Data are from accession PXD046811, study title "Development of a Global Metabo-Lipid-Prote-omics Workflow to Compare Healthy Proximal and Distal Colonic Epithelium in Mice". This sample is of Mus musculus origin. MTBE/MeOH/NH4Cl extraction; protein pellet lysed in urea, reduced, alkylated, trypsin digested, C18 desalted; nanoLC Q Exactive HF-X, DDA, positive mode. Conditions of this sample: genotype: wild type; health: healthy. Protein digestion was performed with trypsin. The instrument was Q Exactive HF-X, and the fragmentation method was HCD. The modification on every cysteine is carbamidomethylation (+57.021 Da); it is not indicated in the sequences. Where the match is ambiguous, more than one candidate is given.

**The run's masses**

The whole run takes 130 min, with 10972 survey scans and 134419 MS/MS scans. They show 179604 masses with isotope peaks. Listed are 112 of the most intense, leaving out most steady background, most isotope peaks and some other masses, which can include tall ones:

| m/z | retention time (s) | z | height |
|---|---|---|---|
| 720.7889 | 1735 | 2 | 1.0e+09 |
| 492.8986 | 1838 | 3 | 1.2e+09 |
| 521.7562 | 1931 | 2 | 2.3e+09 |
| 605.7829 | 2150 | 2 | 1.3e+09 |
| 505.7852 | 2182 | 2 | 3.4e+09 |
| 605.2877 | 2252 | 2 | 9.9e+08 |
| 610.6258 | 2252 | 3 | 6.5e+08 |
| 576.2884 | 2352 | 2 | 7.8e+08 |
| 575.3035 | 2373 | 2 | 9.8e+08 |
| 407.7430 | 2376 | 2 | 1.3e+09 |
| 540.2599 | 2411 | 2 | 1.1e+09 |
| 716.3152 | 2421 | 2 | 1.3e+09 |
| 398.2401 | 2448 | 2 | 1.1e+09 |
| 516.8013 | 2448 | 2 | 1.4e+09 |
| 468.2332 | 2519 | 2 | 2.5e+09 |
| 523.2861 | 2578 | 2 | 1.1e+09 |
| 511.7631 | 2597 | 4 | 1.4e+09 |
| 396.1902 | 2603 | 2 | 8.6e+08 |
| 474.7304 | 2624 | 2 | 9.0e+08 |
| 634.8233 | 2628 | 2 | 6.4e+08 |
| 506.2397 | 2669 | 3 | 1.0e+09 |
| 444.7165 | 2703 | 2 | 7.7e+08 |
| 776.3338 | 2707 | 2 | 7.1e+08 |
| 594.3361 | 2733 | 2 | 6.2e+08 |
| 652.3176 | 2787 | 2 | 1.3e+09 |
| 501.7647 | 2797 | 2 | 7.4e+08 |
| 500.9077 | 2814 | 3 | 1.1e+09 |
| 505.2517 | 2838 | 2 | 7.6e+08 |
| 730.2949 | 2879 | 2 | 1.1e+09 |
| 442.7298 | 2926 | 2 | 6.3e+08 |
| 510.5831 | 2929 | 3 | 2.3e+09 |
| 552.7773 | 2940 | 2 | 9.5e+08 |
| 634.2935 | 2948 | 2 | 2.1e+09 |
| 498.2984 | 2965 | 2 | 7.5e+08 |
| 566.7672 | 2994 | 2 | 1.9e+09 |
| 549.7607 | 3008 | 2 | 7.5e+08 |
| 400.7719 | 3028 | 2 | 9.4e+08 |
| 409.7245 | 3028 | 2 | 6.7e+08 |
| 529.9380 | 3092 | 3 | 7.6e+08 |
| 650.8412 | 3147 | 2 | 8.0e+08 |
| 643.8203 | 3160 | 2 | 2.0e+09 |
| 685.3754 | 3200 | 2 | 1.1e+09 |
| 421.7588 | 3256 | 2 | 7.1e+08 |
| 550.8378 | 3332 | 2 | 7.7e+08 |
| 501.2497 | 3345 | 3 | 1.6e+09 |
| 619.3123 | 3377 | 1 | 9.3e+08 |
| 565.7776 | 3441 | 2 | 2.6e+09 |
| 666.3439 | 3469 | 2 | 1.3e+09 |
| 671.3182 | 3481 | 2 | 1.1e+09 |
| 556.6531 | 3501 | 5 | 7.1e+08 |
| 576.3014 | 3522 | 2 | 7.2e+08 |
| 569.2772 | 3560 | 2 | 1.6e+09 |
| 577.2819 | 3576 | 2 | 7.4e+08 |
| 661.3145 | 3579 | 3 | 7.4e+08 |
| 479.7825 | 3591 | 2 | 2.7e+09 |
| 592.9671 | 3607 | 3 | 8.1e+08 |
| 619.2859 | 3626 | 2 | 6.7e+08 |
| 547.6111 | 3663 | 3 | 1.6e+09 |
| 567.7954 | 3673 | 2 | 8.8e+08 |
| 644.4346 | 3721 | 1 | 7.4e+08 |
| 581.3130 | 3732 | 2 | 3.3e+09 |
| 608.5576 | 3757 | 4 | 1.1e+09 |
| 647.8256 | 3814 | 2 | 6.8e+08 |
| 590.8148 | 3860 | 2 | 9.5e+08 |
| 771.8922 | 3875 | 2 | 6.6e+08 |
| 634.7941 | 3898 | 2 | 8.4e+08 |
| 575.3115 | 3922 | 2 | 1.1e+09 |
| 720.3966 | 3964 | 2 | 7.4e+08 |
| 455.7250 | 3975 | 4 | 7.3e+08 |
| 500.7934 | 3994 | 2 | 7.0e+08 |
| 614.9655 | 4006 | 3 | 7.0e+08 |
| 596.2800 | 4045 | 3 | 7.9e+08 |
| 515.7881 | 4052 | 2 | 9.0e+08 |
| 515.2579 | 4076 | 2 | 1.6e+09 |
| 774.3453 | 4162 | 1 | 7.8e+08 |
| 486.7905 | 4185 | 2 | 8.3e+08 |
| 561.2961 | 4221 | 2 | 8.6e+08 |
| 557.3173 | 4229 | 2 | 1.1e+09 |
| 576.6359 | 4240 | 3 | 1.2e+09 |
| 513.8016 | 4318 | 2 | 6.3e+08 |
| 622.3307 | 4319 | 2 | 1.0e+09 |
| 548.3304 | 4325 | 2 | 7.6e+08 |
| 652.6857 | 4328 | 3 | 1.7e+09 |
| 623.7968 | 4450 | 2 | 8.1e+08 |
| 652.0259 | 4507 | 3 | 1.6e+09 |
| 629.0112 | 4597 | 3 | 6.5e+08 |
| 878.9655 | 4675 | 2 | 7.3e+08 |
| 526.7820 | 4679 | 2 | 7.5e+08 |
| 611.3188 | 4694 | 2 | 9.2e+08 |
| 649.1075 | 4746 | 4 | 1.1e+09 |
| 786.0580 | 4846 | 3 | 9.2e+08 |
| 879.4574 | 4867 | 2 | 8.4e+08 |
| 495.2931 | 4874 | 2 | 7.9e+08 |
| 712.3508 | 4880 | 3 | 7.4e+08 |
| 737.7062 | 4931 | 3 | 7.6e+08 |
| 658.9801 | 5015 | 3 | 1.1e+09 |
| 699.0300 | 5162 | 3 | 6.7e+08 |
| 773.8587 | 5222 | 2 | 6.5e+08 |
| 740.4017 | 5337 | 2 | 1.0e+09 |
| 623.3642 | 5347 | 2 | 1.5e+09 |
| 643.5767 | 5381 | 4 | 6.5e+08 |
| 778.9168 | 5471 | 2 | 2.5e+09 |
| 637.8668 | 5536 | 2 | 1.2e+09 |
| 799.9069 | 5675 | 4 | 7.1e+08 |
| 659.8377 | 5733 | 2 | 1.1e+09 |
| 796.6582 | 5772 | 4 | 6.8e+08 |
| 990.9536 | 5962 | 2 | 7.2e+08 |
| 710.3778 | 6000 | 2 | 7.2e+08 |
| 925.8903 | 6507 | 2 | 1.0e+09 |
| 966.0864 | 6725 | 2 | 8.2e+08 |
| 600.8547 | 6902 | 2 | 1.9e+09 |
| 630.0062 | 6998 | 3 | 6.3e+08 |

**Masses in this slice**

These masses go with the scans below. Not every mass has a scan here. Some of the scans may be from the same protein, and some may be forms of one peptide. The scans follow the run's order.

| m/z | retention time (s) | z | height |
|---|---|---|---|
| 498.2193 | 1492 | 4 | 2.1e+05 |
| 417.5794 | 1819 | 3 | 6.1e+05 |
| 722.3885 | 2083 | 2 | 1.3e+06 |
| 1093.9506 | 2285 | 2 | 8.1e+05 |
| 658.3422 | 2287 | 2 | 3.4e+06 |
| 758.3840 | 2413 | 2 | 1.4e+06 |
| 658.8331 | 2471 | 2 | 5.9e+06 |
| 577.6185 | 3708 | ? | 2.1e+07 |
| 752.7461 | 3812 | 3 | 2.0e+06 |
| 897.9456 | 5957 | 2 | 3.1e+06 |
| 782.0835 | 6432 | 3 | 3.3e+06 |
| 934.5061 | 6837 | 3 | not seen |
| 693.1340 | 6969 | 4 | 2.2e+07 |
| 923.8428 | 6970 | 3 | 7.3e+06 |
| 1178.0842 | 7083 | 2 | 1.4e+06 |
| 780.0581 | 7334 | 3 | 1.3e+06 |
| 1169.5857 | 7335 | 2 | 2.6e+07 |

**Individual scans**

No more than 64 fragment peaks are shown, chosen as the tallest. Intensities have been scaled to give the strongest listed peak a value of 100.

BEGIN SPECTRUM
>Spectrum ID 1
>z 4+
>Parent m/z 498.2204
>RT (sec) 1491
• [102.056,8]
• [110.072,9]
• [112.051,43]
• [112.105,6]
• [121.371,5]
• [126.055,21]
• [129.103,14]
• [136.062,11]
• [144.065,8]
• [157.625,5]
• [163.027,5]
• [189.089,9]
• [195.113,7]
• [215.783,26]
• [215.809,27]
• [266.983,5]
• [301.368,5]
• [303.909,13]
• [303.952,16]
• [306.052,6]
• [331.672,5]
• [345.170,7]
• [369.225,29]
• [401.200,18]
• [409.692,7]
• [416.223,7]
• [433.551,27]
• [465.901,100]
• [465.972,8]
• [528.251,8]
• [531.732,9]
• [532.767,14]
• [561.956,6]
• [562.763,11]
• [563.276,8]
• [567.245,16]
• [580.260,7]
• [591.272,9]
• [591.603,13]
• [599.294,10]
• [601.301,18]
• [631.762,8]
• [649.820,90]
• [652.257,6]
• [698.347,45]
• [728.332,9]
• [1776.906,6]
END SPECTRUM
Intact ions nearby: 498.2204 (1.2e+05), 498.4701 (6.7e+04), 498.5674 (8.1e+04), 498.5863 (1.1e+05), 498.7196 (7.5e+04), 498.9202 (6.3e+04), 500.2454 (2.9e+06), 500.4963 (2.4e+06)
Possible peptides:
  AREGGGAEEAEDEGGDRER - 0.90
From: A-kinase anchoring protein 17A (Akap17a, A0AAA9WW07)
Ion assignments: 567.245 (y10^2) | 599.294 (b7) | 531.732 (y9^2) | 728.332 (b8) | 528.251 (b6) | 102.056 (E immonium) | 631.762 (y11^2) | 409.692 (y7^2) | 345.170 (y6^2)

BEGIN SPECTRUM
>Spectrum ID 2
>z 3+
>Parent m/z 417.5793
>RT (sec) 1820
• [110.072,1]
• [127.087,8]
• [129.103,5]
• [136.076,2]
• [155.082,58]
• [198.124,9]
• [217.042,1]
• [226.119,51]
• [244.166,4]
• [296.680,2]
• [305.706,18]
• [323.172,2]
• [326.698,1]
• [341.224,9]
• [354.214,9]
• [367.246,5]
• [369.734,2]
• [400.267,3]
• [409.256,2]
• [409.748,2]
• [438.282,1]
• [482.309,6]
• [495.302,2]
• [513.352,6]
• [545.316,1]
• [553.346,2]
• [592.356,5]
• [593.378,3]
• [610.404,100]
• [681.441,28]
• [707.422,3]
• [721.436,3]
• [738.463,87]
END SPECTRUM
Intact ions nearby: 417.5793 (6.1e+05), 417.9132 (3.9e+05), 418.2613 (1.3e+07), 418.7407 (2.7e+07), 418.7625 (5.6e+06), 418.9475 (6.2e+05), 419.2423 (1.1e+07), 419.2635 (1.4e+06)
Possible peptides:
  KPGTADAPLRPK - 0.50
  KPGTADPALRPK - 0.25
  something else - 0.25
These differ by one swap of neighbours.
Ion assignments, taking the likeliest candidate: 610.404 (y5) | 681.441 (y6) | 305.706 (y5^2) | 341.224 (y6^2) | 513.352 (y4) | 129.103 (y1-H2O) | 367.246 (internal PLR) | 244.166 (y2) | 593.378 (y5-NH3) | 400.267 (y3) | 438.282 (internal APLR)

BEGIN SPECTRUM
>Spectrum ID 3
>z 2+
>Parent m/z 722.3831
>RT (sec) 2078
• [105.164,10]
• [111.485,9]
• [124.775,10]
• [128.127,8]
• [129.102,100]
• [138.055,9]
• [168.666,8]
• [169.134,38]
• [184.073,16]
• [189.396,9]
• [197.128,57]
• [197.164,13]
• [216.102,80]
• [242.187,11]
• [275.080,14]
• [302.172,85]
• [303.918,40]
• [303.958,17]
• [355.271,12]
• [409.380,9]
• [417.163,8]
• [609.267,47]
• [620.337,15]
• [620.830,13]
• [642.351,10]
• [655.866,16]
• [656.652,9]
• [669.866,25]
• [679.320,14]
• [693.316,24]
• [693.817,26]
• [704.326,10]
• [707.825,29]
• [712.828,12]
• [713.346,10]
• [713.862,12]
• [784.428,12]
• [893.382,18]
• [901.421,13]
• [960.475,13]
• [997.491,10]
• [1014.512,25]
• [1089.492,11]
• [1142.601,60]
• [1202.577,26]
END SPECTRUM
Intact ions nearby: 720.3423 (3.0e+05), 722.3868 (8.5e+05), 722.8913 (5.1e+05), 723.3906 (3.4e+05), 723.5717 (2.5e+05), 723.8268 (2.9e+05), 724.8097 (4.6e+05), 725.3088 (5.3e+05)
Possible peptides:
  KIIENGETEKPVS - 0.90
From: Oligoribonuclease, mitochondrial (Rexo2, Q9D8S4)
Ion assignments: 302.172 (y3) | 1142.601 (b10) | 1202.577 (y11) | 1014.512 (b9) | 669.866 (b12^2) | 620.337 (b11^2) | 960.475 (y9) | 713.862 (precursor-NH3^2) | 355.271 (b3) | 784.428 (b7) | 1089.492 (y10) | 242.187 (b2) | 997.491 (b9-NH3) | 642.351 (y6-H2O) | 417.163 (internal GETE)

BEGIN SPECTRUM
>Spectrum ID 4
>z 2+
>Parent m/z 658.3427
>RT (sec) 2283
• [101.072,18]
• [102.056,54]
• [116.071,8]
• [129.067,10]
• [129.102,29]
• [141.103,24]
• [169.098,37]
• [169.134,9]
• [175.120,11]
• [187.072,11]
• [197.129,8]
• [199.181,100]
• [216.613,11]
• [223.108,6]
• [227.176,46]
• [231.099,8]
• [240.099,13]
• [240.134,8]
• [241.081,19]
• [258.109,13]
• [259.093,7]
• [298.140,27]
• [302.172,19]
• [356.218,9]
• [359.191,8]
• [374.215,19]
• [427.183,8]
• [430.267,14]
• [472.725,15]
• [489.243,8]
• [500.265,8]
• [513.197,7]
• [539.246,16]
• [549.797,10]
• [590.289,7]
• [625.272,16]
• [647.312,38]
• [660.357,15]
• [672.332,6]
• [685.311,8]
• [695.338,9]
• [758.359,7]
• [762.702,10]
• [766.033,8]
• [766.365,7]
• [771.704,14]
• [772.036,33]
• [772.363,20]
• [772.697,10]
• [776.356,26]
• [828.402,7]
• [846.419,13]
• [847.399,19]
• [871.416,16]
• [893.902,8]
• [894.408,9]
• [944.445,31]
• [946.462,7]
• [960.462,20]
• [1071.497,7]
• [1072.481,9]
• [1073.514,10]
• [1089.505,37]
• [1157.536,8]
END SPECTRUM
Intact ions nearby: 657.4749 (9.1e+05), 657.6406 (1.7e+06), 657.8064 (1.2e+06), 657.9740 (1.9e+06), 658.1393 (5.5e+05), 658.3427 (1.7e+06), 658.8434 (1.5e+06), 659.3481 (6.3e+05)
Compared with scan 3, this peptide measures about 128.08 Da lighter. Recurring here: that scan's y3, y9 and y10.
Possible peptides:
  IIENGETEKPVS - 0.99
From: Oligoribonuclease, mitochondrial (Rexo2, Q9D8S4)
Ion assignments: 199.181 (a2) | 102.056 (E immonium) | 227.176 (b2) | 1089.505 (y10) | 960.462 (y9) | 302.172 (y3) | 660.357 (y6) | 430.267 (y4) | 846.419 (y8) | 356.218 (b3) | 1072.481 (y10-NH3) | 359.191 (internal TEK) | 1071.497 (y10-H2O)

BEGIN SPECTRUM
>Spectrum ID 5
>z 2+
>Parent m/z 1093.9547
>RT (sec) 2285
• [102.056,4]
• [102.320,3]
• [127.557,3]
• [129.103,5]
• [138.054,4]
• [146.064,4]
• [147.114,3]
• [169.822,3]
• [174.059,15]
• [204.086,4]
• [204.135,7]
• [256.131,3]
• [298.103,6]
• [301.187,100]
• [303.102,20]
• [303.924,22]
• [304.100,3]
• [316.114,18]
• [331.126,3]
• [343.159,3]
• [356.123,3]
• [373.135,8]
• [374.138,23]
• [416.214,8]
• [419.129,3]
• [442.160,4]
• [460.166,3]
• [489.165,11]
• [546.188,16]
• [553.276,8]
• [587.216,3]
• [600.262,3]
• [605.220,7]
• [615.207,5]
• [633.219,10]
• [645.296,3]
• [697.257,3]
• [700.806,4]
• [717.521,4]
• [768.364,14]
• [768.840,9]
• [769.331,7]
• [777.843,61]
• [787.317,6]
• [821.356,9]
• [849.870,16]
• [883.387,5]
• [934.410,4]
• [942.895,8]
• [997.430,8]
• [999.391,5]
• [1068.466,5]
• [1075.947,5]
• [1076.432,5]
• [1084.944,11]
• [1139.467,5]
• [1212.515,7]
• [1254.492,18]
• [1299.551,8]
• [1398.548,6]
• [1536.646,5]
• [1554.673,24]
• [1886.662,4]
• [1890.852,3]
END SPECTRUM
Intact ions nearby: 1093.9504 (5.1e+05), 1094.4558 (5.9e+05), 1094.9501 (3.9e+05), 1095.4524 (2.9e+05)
Possible peptides:
  (+43.01)-MEANGSPGTSGSANDSQHDPGK - 0.90
From: RNA-binding protein Musashi homolog 2 (Msi2, Q920Q6)
Ion assignments: 301.187 (y3) | 777.843 (y16^2) | 1554.673 (y16) | 849.870 (y18^2) | 546.188 (b5) | 768.364 (y7) | 1084.944 (precursor-H2O^2) | 633.219 (b6) | 821.356 (y17^2) | 768.840 (y16-H2O^2) | 1299.551 (y13) | 553.276 (y5) | 416.214 (y4) | 997.430 (y9) | 1212.515 (y12) | 769.331 (y16-NH3^2) | 204.135 (y2) | 787.317 (b8) | 1068.466 (y10) | 883.387 (y8) | 615.207 (b6-H2O) | 129.103 (y1-H2O) | 1536.646 (y16-H2O) | 102.056 (E immonium) | 700.806 (y14^2) | 331.126 (internal DSQ) | 147.114 (y1) | 343.159 (internal SPGT) | 304.100 (b2) | 256.131 (internal PGT)

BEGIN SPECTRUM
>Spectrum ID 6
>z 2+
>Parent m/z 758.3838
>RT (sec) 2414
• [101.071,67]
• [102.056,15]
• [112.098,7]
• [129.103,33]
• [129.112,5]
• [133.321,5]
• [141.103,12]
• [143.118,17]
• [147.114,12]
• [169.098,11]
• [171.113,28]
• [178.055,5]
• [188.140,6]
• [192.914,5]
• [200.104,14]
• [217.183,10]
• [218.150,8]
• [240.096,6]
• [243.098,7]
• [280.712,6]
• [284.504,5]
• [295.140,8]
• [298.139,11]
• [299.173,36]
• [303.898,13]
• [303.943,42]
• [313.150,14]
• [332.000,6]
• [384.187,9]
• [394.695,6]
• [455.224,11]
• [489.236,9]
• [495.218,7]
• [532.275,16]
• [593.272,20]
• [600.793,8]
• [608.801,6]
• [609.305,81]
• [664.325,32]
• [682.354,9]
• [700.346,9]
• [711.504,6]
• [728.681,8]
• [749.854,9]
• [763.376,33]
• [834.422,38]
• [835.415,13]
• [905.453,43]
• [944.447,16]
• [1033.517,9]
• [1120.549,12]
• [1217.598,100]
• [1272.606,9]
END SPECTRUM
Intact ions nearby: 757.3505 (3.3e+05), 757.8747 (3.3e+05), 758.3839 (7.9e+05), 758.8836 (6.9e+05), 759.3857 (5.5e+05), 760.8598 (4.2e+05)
Possible peptides:
  VAQPSQAAGINTCAK - 0.99
From: Uncharacterized protein (Fgd4, Q8BMP1)
Ion assignments: 1217.598 (y12) | 609.305 (y12^2) | 101.071 (Q immonium) | 905.453 (y9) | 834.422 (y8) | 299.173 (b3) | 763.376 (y7) | 129.103 (y1-H2O) | 664.325 (y13-H2O^2) | 171.113 (b2) | 593.272 (y5) | 143.118 (a2) | 200.104 (internal AQ) | 313.150 (internal QPS) | 1120.549 (y11) | 147.114 (y1) | 455.224 (internal PSQAA) | 384.187 (internal AQPS) | 700.346 (y14-NH3^2) | 682.354 (b7) | 1033.517 (y10) | 600.793 (y12-NH3^2) | 295.140 (internal QPS-H2O) | 218.150 (y2)

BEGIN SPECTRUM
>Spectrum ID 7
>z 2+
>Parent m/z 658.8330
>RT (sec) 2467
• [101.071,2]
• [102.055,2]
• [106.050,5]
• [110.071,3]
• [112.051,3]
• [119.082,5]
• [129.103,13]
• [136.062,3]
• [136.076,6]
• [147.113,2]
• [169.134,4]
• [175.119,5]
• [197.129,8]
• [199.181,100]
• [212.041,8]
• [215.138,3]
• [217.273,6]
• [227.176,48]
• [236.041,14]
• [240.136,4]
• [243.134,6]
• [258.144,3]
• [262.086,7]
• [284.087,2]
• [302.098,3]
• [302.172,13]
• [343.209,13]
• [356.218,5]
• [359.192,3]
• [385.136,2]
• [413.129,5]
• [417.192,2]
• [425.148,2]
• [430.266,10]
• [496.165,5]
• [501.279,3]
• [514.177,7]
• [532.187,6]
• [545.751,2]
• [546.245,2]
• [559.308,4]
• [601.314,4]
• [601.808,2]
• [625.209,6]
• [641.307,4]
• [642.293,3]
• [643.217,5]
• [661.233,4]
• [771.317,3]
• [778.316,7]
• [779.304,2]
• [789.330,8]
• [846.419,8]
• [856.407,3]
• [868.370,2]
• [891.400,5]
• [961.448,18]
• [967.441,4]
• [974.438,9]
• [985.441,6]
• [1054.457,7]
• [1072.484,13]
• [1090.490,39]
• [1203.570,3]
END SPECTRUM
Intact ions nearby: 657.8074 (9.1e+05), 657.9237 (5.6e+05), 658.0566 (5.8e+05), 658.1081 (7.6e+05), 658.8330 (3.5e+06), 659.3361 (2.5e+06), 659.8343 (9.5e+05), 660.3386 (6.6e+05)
Against scan 4, this peptide measures about 0.98 Da heavier. Recurring here: that scan's b2, b3, y3, y4 and y8. Shifted by that mass: scan 4's y9 to 961.448, y10 to 1090.490.
Possible peptides:
  IIEN(+0.98)GETEKPVS - 0.99
From: Oligoribonuclease, mitochondrial (Rexo2, Q9D8S4)
Ion assignments: 199.181 (a2) | 227.176 (b2) | 1090.490 (y10) | 961.448 (y9) | 1072.484 (y10-H2O) | 302.172 (y3) | 430.266 (y4) | 197.129 (internal PV) | 846.419 (y8) | 243.134 (internal IE) | 106.050 (y1) | 356.218 (b3) | 240.136 (internal EK-H2O) | 169.134 (internal PV-CO) | 559.308 (y5) | 258.144 (internal EK) | 1203.570 (y11) | 359.192 (internal TEK) | 302.098 (internal EN(+0.98)G) | 215.138 (internal IE-CO) | 284.087 (internal EN(+0.98)G-H2O) | 102.055 (E immonium) | 545.751 (y10^2)

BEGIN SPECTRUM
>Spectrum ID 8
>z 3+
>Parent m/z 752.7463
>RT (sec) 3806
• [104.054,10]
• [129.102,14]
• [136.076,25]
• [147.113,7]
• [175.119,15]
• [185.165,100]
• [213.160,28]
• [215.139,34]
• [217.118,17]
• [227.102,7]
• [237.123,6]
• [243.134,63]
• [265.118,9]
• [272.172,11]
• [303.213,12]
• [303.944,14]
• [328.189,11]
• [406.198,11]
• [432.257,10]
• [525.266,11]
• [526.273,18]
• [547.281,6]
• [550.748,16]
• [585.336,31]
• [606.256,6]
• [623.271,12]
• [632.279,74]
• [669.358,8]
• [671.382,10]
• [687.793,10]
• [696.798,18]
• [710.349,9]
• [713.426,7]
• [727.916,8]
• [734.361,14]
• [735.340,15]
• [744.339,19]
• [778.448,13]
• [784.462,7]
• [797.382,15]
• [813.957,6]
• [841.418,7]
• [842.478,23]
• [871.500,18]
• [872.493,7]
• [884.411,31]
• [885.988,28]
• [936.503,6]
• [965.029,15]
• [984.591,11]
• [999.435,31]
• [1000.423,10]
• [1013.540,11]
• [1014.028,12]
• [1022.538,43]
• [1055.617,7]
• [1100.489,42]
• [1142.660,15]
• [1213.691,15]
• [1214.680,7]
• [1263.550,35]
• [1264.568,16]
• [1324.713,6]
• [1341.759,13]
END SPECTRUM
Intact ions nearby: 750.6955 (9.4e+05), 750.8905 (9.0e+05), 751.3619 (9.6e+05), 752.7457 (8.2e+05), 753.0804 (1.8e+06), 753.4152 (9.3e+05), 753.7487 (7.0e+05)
Possible peptides:
  VIDGTSGATLQASALSAKPGGQVK - 0.99
From: Dual E2 ubiquitin-conjugating enzyme/E3 ubiquitin-protein ligase BIRC6 (Birc6, O88738)
Ion assignments: 185.165 (a2) | 1022.538 (y22^2) | 585.336 (y6) | 885.988 (y19^2) | 213.160 (b2) | 842.478 (y18^2) | 871.500 (y9) | 1213.691 (y13) | 1142.660 (y12) | 965.029 (y21^2) | 129.102 (y1-H2O) | 778.448 (y16^2) | 1341.759 (y14) | 1014.028 (y22-NH3^2) | 984.591 (y10) | 1013.540 (y22-H2O^2) | 328.189 (b3) | 671.382 (y14^2) | 727.916 (y15^2) | 784.462 (y8) | 713.426 (y7) | 1055.617 (y11) | 147.113 (y1) | 813.957 (y17^2) | 936.503 (y20^2) | 1324.713 (y14-NH3)

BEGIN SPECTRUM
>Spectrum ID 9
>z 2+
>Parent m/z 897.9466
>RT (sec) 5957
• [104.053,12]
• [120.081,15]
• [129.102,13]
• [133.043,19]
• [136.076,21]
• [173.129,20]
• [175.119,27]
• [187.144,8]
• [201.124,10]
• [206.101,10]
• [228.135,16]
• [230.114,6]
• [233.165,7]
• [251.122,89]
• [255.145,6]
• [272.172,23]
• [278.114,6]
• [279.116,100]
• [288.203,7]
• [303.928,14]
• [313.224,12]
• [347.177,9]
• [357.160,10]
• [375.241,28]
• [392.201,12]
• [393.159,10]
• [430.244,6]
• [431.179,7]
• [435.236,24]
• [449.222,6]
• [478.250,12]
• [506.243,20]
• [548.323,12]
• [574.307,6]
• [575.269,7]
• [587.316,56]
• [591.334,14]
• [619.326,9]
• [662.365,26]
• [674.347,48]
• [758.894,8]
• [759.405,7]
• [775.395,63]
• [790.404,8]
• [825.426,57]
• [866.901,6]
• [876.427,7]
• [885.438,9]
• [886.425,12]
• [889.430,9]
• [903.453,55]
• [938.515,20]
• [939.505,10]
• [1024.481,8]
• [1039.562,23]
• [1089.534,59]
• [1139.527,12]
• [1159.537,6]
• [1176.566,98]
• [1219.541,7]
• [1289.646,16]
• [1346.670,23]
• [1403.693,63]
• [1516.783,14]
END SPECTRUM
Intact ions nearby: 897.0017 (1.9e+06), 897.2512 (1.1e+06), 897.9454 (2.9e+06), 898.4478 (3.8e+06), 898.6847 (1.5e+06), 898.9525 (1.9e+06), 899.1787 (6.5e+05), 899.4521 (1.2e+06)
Possible peptides:
  MFIGGLSWQTSPDSLR - 0.99
From: RNA-binding protein Musashi homolog 2 (Msi2, Q920Q6)
Ion assignments: 279.116 (b2) | 1176.566 (y10) | 251.122 (a2) | 775.395 (y7) | 1403.693 (y13) | 1089.534 (y9) | 587.316 (y5) | 903.453 (y8) | 674.347 (y6) | 175.119 (y1) | 1346.670 (y12) | 506.243 (b5) | 228.135 (internal IGG) | 1289.646 (y11) | 120.081 (F immonium) | 1516.783 (y14) | 591.334 (a6) | 886.425 (y8-NH3) | 392.201 (b3) | 104.053 (M immonium) | 478.250 (a5) | 619.326 (b6) | 885.438 (y8-H2O) | 889.430 (precursor-NH3^2) | 758.894 (y14^2) | 288.203 (y2) | 230.114 (internal QT) | 1159.537 (y10-NH3) | 449.222 (b4)
Likely co-fragmented peptide: SLDDVEYKPWQYHAVTDTECLTLYNIYPR, 4+, precursor 898.18. Ions: 201.124 (b2) | 272.172 (y2) | 431.179 (b4) | 435.236 (y3) | 548.323 (y4) | 662.365 (y5) | 825.426 (y6) | 938.515 (y7) | 1039.562 (y8)

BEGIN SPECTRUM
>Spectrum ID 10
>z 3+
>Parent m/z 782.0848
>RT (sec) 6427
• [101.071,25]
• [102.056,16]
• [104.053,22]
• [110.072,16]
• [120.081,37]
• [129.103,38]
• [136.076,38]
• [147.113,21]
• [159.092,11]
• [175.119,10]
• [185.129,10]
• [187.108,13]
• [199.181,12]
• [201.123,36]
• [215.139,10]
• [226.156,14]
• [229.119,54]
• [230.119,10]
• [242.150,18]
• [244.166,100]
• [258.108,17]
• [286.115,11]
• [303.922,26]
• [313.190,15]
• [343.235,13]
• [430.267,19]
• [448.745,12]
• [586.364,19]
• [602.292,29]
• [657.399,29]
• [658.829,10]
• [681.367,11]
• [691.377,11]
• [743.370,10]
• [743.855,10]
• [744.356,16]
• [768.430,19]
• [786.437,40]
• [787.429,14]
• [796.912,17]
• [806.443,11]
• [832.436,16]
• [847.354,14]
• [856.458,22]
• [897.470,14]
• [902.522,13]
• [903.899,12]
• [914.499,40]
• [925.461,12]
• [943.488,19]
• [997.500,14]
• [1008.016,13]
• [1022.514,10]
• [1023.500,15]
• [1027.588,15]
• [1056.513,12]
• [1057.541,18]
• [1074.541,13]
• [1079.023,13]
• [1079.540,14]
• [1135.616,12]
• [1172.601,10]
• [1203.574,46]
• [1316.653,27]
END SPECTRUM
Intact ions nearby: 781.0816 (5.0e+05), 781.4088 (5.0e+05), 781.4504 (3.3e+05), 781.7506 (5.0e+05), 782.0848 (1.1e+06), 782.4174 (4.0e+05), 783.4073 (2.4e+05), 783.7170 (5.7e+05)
Possible peptides:
  IDVSSTEGYDLFITQLKDGLK with an M+2 precursor - 0.50
  something else - 0.50
From: Dual E2 ubiquitin-conjugating enzyme/E3 ubiquitin-protein ligase BIRC6 (Birc6, O88738), if the peptide is right
Ion assignments: 229.119 (b2) | 129.103 (y1-H2O) | 136.076 (Y immonium) | 120.081 (F immonium) | 201.123 (a2) | 101.071 (Q immonium) | 147.113 (y1) | 768.430 (y13-H2O^2) | 1057.541 (y19^2) | 102.056 (E immonium) | 902.522 (y8) | 1008.016 (y18^2)

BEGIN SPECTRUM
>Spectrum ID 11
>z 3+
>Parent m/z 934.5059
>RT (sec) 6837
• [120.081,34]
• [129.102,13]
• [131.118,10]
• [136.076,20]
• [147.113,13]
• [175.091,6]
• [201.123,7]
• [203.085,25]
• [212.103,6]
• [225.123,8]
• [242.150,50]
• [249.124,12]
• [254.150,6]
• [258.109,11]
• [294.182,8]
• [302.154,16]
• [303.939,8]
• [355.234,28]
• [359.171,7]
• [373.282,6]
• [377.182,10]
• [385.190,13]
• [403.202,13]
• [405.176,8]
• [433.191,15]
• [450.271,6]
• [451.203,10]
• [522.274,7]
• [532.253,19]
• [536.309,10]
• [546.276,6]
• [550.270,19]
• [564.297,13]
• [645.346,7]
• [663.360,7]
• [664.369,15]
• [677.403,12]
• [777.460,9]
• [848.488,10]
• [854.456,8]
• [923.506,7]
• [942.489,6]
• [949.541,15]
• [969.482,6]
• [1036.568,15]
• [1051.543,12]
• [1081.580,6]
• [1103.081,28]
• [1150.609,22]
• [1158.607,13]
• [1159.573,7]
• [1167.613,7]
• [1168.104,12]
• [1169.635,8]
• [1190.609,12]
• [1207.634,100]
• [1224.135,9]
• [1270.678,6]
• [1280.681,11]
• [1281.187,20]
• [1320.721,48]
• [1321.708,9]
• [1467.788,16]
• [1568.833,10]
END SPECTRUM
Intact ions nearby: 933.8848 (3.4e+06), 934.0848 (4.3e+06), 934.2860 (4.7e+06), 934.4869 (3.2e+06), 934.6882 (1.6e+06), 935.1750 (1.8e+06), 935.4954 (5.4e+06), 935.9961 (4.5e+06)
Possible peptides: no confident match

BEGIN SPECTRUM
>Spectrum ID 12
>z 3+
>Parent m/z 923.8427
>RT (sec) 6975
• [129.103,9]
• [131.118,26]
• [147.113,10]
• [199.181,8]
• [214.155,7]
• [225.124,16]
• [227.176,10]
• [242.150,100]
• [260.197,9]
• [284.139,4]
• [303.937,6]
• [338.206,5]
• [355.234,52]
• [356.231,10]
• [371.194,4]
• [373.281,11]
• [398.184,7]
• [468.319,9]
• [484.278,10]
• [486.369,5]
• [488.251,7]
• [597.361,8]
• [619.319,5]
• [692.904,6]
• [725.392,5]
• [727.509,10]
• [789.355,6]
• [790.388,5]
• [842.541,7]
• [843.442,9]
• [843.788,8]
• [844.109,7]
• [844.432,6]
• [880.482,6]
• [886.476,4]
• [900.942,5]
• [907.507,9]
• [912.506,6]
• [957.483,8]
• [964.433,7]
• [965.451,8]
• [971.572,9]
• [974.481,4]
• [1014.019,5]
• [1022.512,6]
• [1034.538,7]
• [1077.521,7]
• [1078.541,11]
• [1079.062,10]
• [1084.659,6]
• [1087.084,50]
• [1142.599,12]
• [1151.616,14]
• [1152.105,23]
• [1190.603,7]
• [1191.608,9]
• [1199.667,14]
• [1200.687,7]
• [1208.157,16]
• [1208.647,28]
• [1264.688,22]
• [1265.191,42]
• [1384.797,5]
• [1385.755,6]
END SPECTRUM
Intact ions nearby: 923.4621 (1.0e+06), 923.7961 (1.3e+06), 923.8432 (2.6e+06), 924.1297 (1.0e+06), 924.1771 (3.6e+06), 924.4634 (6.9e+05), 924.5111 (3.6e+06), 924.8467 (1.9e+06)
Possible peptides:
  LQLLEPFDKWDGKDLEDLQILIK - 0.99
From: Aconitate hydratase, mitochondrial (Aco2, Q99KI0)
Ion assignments: 242.150 (b2) | 355.234 (b3) | 1087.084 (y18^2) | 1265.191 (y21^2 13C) | 1264.688 (y21^2) | 225.124 (b2-NH3) | 1208.157 (y20^2) | 1199.667 (y10) | 1151.616 (y19^2) | 1142.599 (b19^2) | 1078.541 (b18^2) | 373.281 (y3) | 484.278 (internal QLLE) | 147.113 (y1) | 227.176 (internal LL) | 727.509 (y6) | 129.103 (y1-H2O) | 468.319 (b4) | 260.197 (y2) | 907.507 (y15^2) | 843.442 (b14^2) | 971.572 (y8) | 597.361 (b5) | 199.181 (internal LL-CO) | 1190.603 (b20-NH3^2) | 214.155 (a2) | 842.541 (y7) | 488.251 (internal PFDK) | 789.355 (internal PFDKWD) | 692.904 (y12^2) | 1084.659 (y9) | 486.369 (y4) | 1384.797 (y12) | 338.206 (b3-NH3)

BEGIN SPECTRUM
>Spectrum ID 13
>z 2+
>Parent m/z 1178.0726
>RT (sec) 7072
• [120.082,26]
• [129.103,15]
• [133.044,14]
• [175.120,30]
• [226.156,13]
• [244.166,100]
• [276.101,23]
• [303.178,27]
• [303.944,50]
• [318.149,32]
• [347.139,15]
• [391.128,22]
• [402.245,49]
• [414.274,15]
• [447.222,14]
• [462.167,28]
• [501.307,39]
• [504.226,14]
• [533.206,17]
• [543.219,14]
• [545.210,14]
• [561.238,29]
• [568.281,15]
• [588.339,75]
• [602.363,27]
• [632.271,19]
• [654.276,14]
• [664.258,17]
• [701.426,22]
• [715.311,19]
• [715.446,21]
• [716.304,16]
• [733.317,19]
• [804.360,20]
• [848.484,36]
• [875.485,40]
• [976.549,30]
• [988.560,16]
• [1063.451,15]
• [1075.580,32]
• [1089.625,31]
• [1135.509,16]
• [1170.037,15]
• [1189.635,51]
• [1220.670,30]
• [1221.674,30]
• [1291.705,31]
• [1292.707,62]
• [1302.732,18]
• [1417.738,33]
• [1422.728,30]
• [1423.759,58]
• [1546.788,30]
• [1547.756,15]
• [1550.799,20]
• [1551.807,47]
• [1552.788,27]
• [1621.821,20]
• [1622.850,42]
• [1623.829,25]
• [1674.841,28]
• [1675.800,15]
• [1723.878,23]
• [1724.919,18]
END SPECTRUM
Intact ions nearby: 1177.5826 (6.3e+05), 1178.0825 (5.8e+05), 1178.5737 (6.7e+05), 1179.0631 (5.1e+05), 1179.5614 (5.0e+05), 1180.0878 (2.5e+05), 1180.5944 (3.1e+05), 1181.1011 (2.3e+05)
Possible peptides:
  VAM(+15.99)QDATAQ(+0.98)MAMLQFISSGLPK - 0.95
From: Aconitate hydratase, mitochondrial (Aco2, Q99KI0)
Ion assignments: 244.166 (y2) | 588.339 (y6) | 1551.807 (y14) | 1622.850 (y15) | 501.307 (y5) | 848.484 (y8) | 318.149 (b3) | 1089.625 (y10) | 1291.705 (y12) | 976.549 (y9) | 1221.674 (y11 13C) | 1220.670 (y11) | 1422.728 (y13) | 561.238 (b5) | 462.167 (internal AM(+15.99)QD) | 120.082 (F immonium) | 1723.878 (y16) | 276.101 (internal M(+15.99)Q) | 391.128 (internal M(+15.99)QD) | 701.426 (y7) | 804.360 (b8) | 733.317 (b7) | 632.271 (b6) | 715.311 (b7-H2O) | 716.304 (b7-NH3) | 414.274 (y4) | 129.103 (y1-H2O) | 347.139 (internal AM(+15.99)Q) | 543.219 (b5-H2O) | 226.156 (y2-H2O)

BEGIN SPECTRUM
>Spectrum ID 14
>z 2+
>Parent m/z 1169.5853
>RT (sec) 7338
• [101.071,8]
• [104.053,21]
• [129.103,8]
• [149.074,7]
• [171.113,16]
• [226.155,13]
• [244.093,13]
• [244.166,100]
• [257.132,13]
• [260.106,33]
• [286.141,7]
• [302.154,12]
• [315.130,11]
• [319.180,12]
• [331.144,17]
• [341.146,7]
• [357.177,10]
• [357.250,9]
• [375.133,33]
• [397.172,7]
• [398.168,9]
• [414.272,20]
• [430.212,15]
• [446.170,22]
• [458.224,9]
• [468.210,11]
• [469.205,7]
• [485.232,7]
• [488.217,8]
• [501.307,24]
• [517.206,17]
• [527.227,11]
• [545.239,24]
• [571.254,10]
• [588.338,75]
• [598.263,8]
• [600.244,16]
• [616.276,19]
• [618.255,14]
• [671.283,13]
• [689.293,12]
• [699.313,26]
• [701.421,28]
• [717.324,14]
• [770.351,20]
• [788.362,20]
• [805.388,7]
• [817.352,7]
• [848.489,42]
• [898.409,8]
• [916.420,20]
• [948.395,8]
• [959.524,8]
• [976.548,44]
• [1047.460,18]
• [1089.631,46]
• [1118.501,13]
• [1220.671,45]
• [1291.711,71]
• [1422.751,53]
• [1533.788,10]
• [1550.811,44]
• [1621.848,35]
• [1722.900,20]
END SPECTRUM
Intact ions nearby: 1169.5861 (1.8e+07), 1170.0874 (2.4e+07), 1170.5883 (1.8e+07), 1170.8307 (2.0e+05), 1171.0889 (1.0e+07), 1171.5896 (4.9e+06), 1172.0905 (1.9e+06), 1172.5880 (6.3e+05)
Compared with scan 13, the neutral mass is about 16.97 Da lighter. Recurring here: that scan's y6, y7, y8, y9, y10, y11, y12 and y13.
Possible peptides:
  VAMQDATAQMAMLQFISSGLPK - 0.99
From: Aconitate hydratase, mitochondrial (Aco2, Q99KI0)
Ion assignments: 244.166 (y2) | 588.338 (y6) | 1291.711 (y12) | 1422.751 (y13) | 1089.631 (y10) | 1220.671 (y11) | 976.548 (y9) | 1550.811 (y14) | 848.489 (y8) | 1621.848 (y15) | 260.106 (internal MQ) | 375.133 (internal MQD) | 701.421 (y7) | 699.313 (b7-H2O) | 545.239 (b5) | 501.307 (y5) | 446.170 (internal AMQD) | 104.053 (M immonium) | 414.272 (y4) | 916.420 (b9) | 770.351 (b8-H2O) | 1722.900 (y16) | 788.362 (b8) | 616.276 (b6) | 1047.460 (b10) | 331.144 (internal AMQ) | 171.113 (b2) | 430.212 (b4) | 717.324 (b7) | 226.155 (y2-H2O) | 244.093 (internal QD) | 1118.501 (b11) | 302.154 (b3) | 315.130 (internal QDA) | 527.227 (b5-H2O) | 1533.788 (y14-NH3) | 357.250 (y3) | 898.409 (b9-H2O) | 129.103 (y1-H2O) | 101.071 (Q immonium) | 959.524 (y9-NH3) | 598.263 (b6-H2O)

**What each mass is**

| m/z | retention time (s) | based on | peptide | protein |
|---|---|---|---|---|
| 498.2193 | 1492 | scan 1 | AREGGGAEEAEDEGGDRER | Akap17a |
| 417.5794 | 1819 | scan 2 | KPGTADAPLRPK (uncertain) | - |
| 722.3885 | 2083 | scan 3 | KIIENGETEKPVS | Rexo2 |
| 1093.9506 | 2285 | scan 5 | (+43.01)-MEANGSPGTSGSANDSQHDPGK | Msi2 |
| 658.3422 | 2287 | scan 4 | IIENGETEKPVS | Rexo2 |
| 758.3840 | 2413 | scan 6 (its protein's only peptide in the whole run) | VAQPSQAAGINTCAK | Fgd4 (rests on one peptide) |
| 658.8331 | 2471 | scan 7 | IIEN(+0.98)GETEKPVS | Rexo2 |
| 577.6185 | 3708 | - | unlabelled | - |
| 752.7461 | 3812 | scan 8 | VIDGTSGATLQASALSAKPGGQVK | Birc6 |
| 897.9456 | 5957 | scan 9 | MFIGGLSWQTSPDSLR | Msi2 |
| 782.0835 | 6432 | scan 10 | IDVSSTEGYDLFITQLKDGLK with an M+2 precursor (uncertain) | Birc6, if the peptide is right |
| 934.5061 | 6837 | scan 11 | unlabelled | - |
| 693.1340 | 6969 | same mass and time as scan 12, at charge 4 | LQLLEPFDKWDGKDLEDLQILIK | Aco2 |
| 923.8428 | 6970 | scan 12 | LQLLEPFDKWDGKDLEDLQILIK | Aco2 |
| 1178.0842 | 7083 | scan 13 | VAM(+15.99)QDATAQ(+0.98)MAMLQFISSGLPK | Aco2 |
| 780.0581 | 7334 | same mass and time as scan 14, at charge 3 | VAMQDATAQMAMLQFISSGLPK | Aco2 |
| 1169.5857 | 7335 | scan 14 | VAMQDATAQMAMLQFISSGLPK | Aco2 |

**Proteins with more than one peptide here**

- Scans 3, 4 and 7: 2 peptides of Oligoribonuclease, mitochondrial (Rexo2, Q9D8S4). These scans cover residues 225-237 of its 237 residues.
- Scans 5 and 9: 2 peptides of RNA-binding protein Musashi homolog 2 (Msi2, Q920Q6). These scans cover residues 1-38 of its 346 residues.
- Scans 12, 13 and 14: 2 peptides of Aconitate hydratase, mitochondrial (Aco2, Q99KI0). These scans cover residues 96-117 and 565-587 of its 780 residues.